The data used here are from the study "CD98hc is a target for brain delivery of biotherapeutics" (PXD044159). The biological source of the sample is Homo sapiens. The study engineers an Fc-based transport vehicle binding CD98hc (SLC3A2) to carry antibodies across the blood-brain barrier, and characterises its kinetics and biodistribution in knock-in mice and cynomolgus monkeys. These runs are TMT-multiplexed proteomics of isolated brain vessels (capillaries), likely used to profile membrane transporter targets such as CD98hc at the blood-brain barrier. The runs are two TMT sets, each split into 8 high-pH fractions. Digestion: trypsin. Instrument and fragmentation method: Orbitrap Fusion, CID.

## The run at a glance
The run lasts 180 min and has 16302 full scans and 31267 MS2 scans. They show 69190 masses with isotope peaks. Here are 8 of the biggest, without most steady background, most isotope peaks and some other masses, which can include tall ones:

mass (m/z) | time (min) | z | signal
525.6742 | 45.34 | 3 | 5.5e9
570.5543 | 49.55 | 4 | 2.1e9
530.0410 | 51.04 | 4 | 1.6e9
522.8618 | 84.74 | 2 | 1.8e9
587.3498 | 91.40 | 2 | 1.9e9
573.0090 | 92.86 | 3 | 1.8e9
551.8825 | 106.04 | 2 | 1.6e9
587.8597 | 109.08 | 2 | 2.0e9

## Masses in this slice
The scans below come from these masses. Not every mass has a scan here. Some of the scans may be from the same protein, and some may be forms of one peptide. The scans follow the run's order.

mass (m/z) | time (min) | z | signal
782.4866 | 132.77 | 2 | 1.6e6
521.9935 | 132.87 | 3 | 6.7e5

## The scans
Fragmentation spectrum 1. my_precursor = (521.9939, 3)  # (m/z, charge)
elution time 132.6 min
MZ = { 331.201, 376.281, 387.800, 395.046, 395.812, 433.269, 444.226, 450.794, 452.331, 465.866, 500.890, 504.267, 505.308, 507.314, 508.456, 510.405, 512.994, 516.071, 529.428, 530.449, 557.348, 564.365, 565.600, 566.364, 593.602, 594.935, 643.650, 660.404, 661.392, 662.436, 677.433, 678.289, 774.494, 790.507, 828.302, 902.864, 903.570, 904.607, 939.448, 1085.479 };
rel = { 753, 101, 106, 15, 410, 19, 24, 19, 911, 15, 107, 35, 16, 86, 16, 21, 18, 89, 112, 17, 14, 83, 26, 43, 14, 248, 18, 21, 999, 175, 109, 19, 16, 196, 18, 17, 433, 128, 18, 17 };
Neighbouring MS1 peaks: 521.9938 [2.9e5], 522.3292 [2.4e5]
Best candidate: [TMT6plex]-GPPPVILPGMK[TMT6plex] [0.98]
Assignments: 331.201 (y4²⁺); 376.281 (y1); 507.314 (y2); 661.392 (y4); 677.433 (b5); 774.494 (y5); 790.507 (b6); 903.570 (b7)

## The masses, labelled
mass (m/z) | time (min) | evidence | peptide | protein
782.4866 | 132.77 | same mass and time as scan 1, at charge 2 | [TMT6plex]-GPPPVILPGMK[TMT6plex] | COL4A2
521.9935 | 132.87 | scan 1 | [TMT6plex]-GPPPVILPGMK[TMT6plex] | COL4A2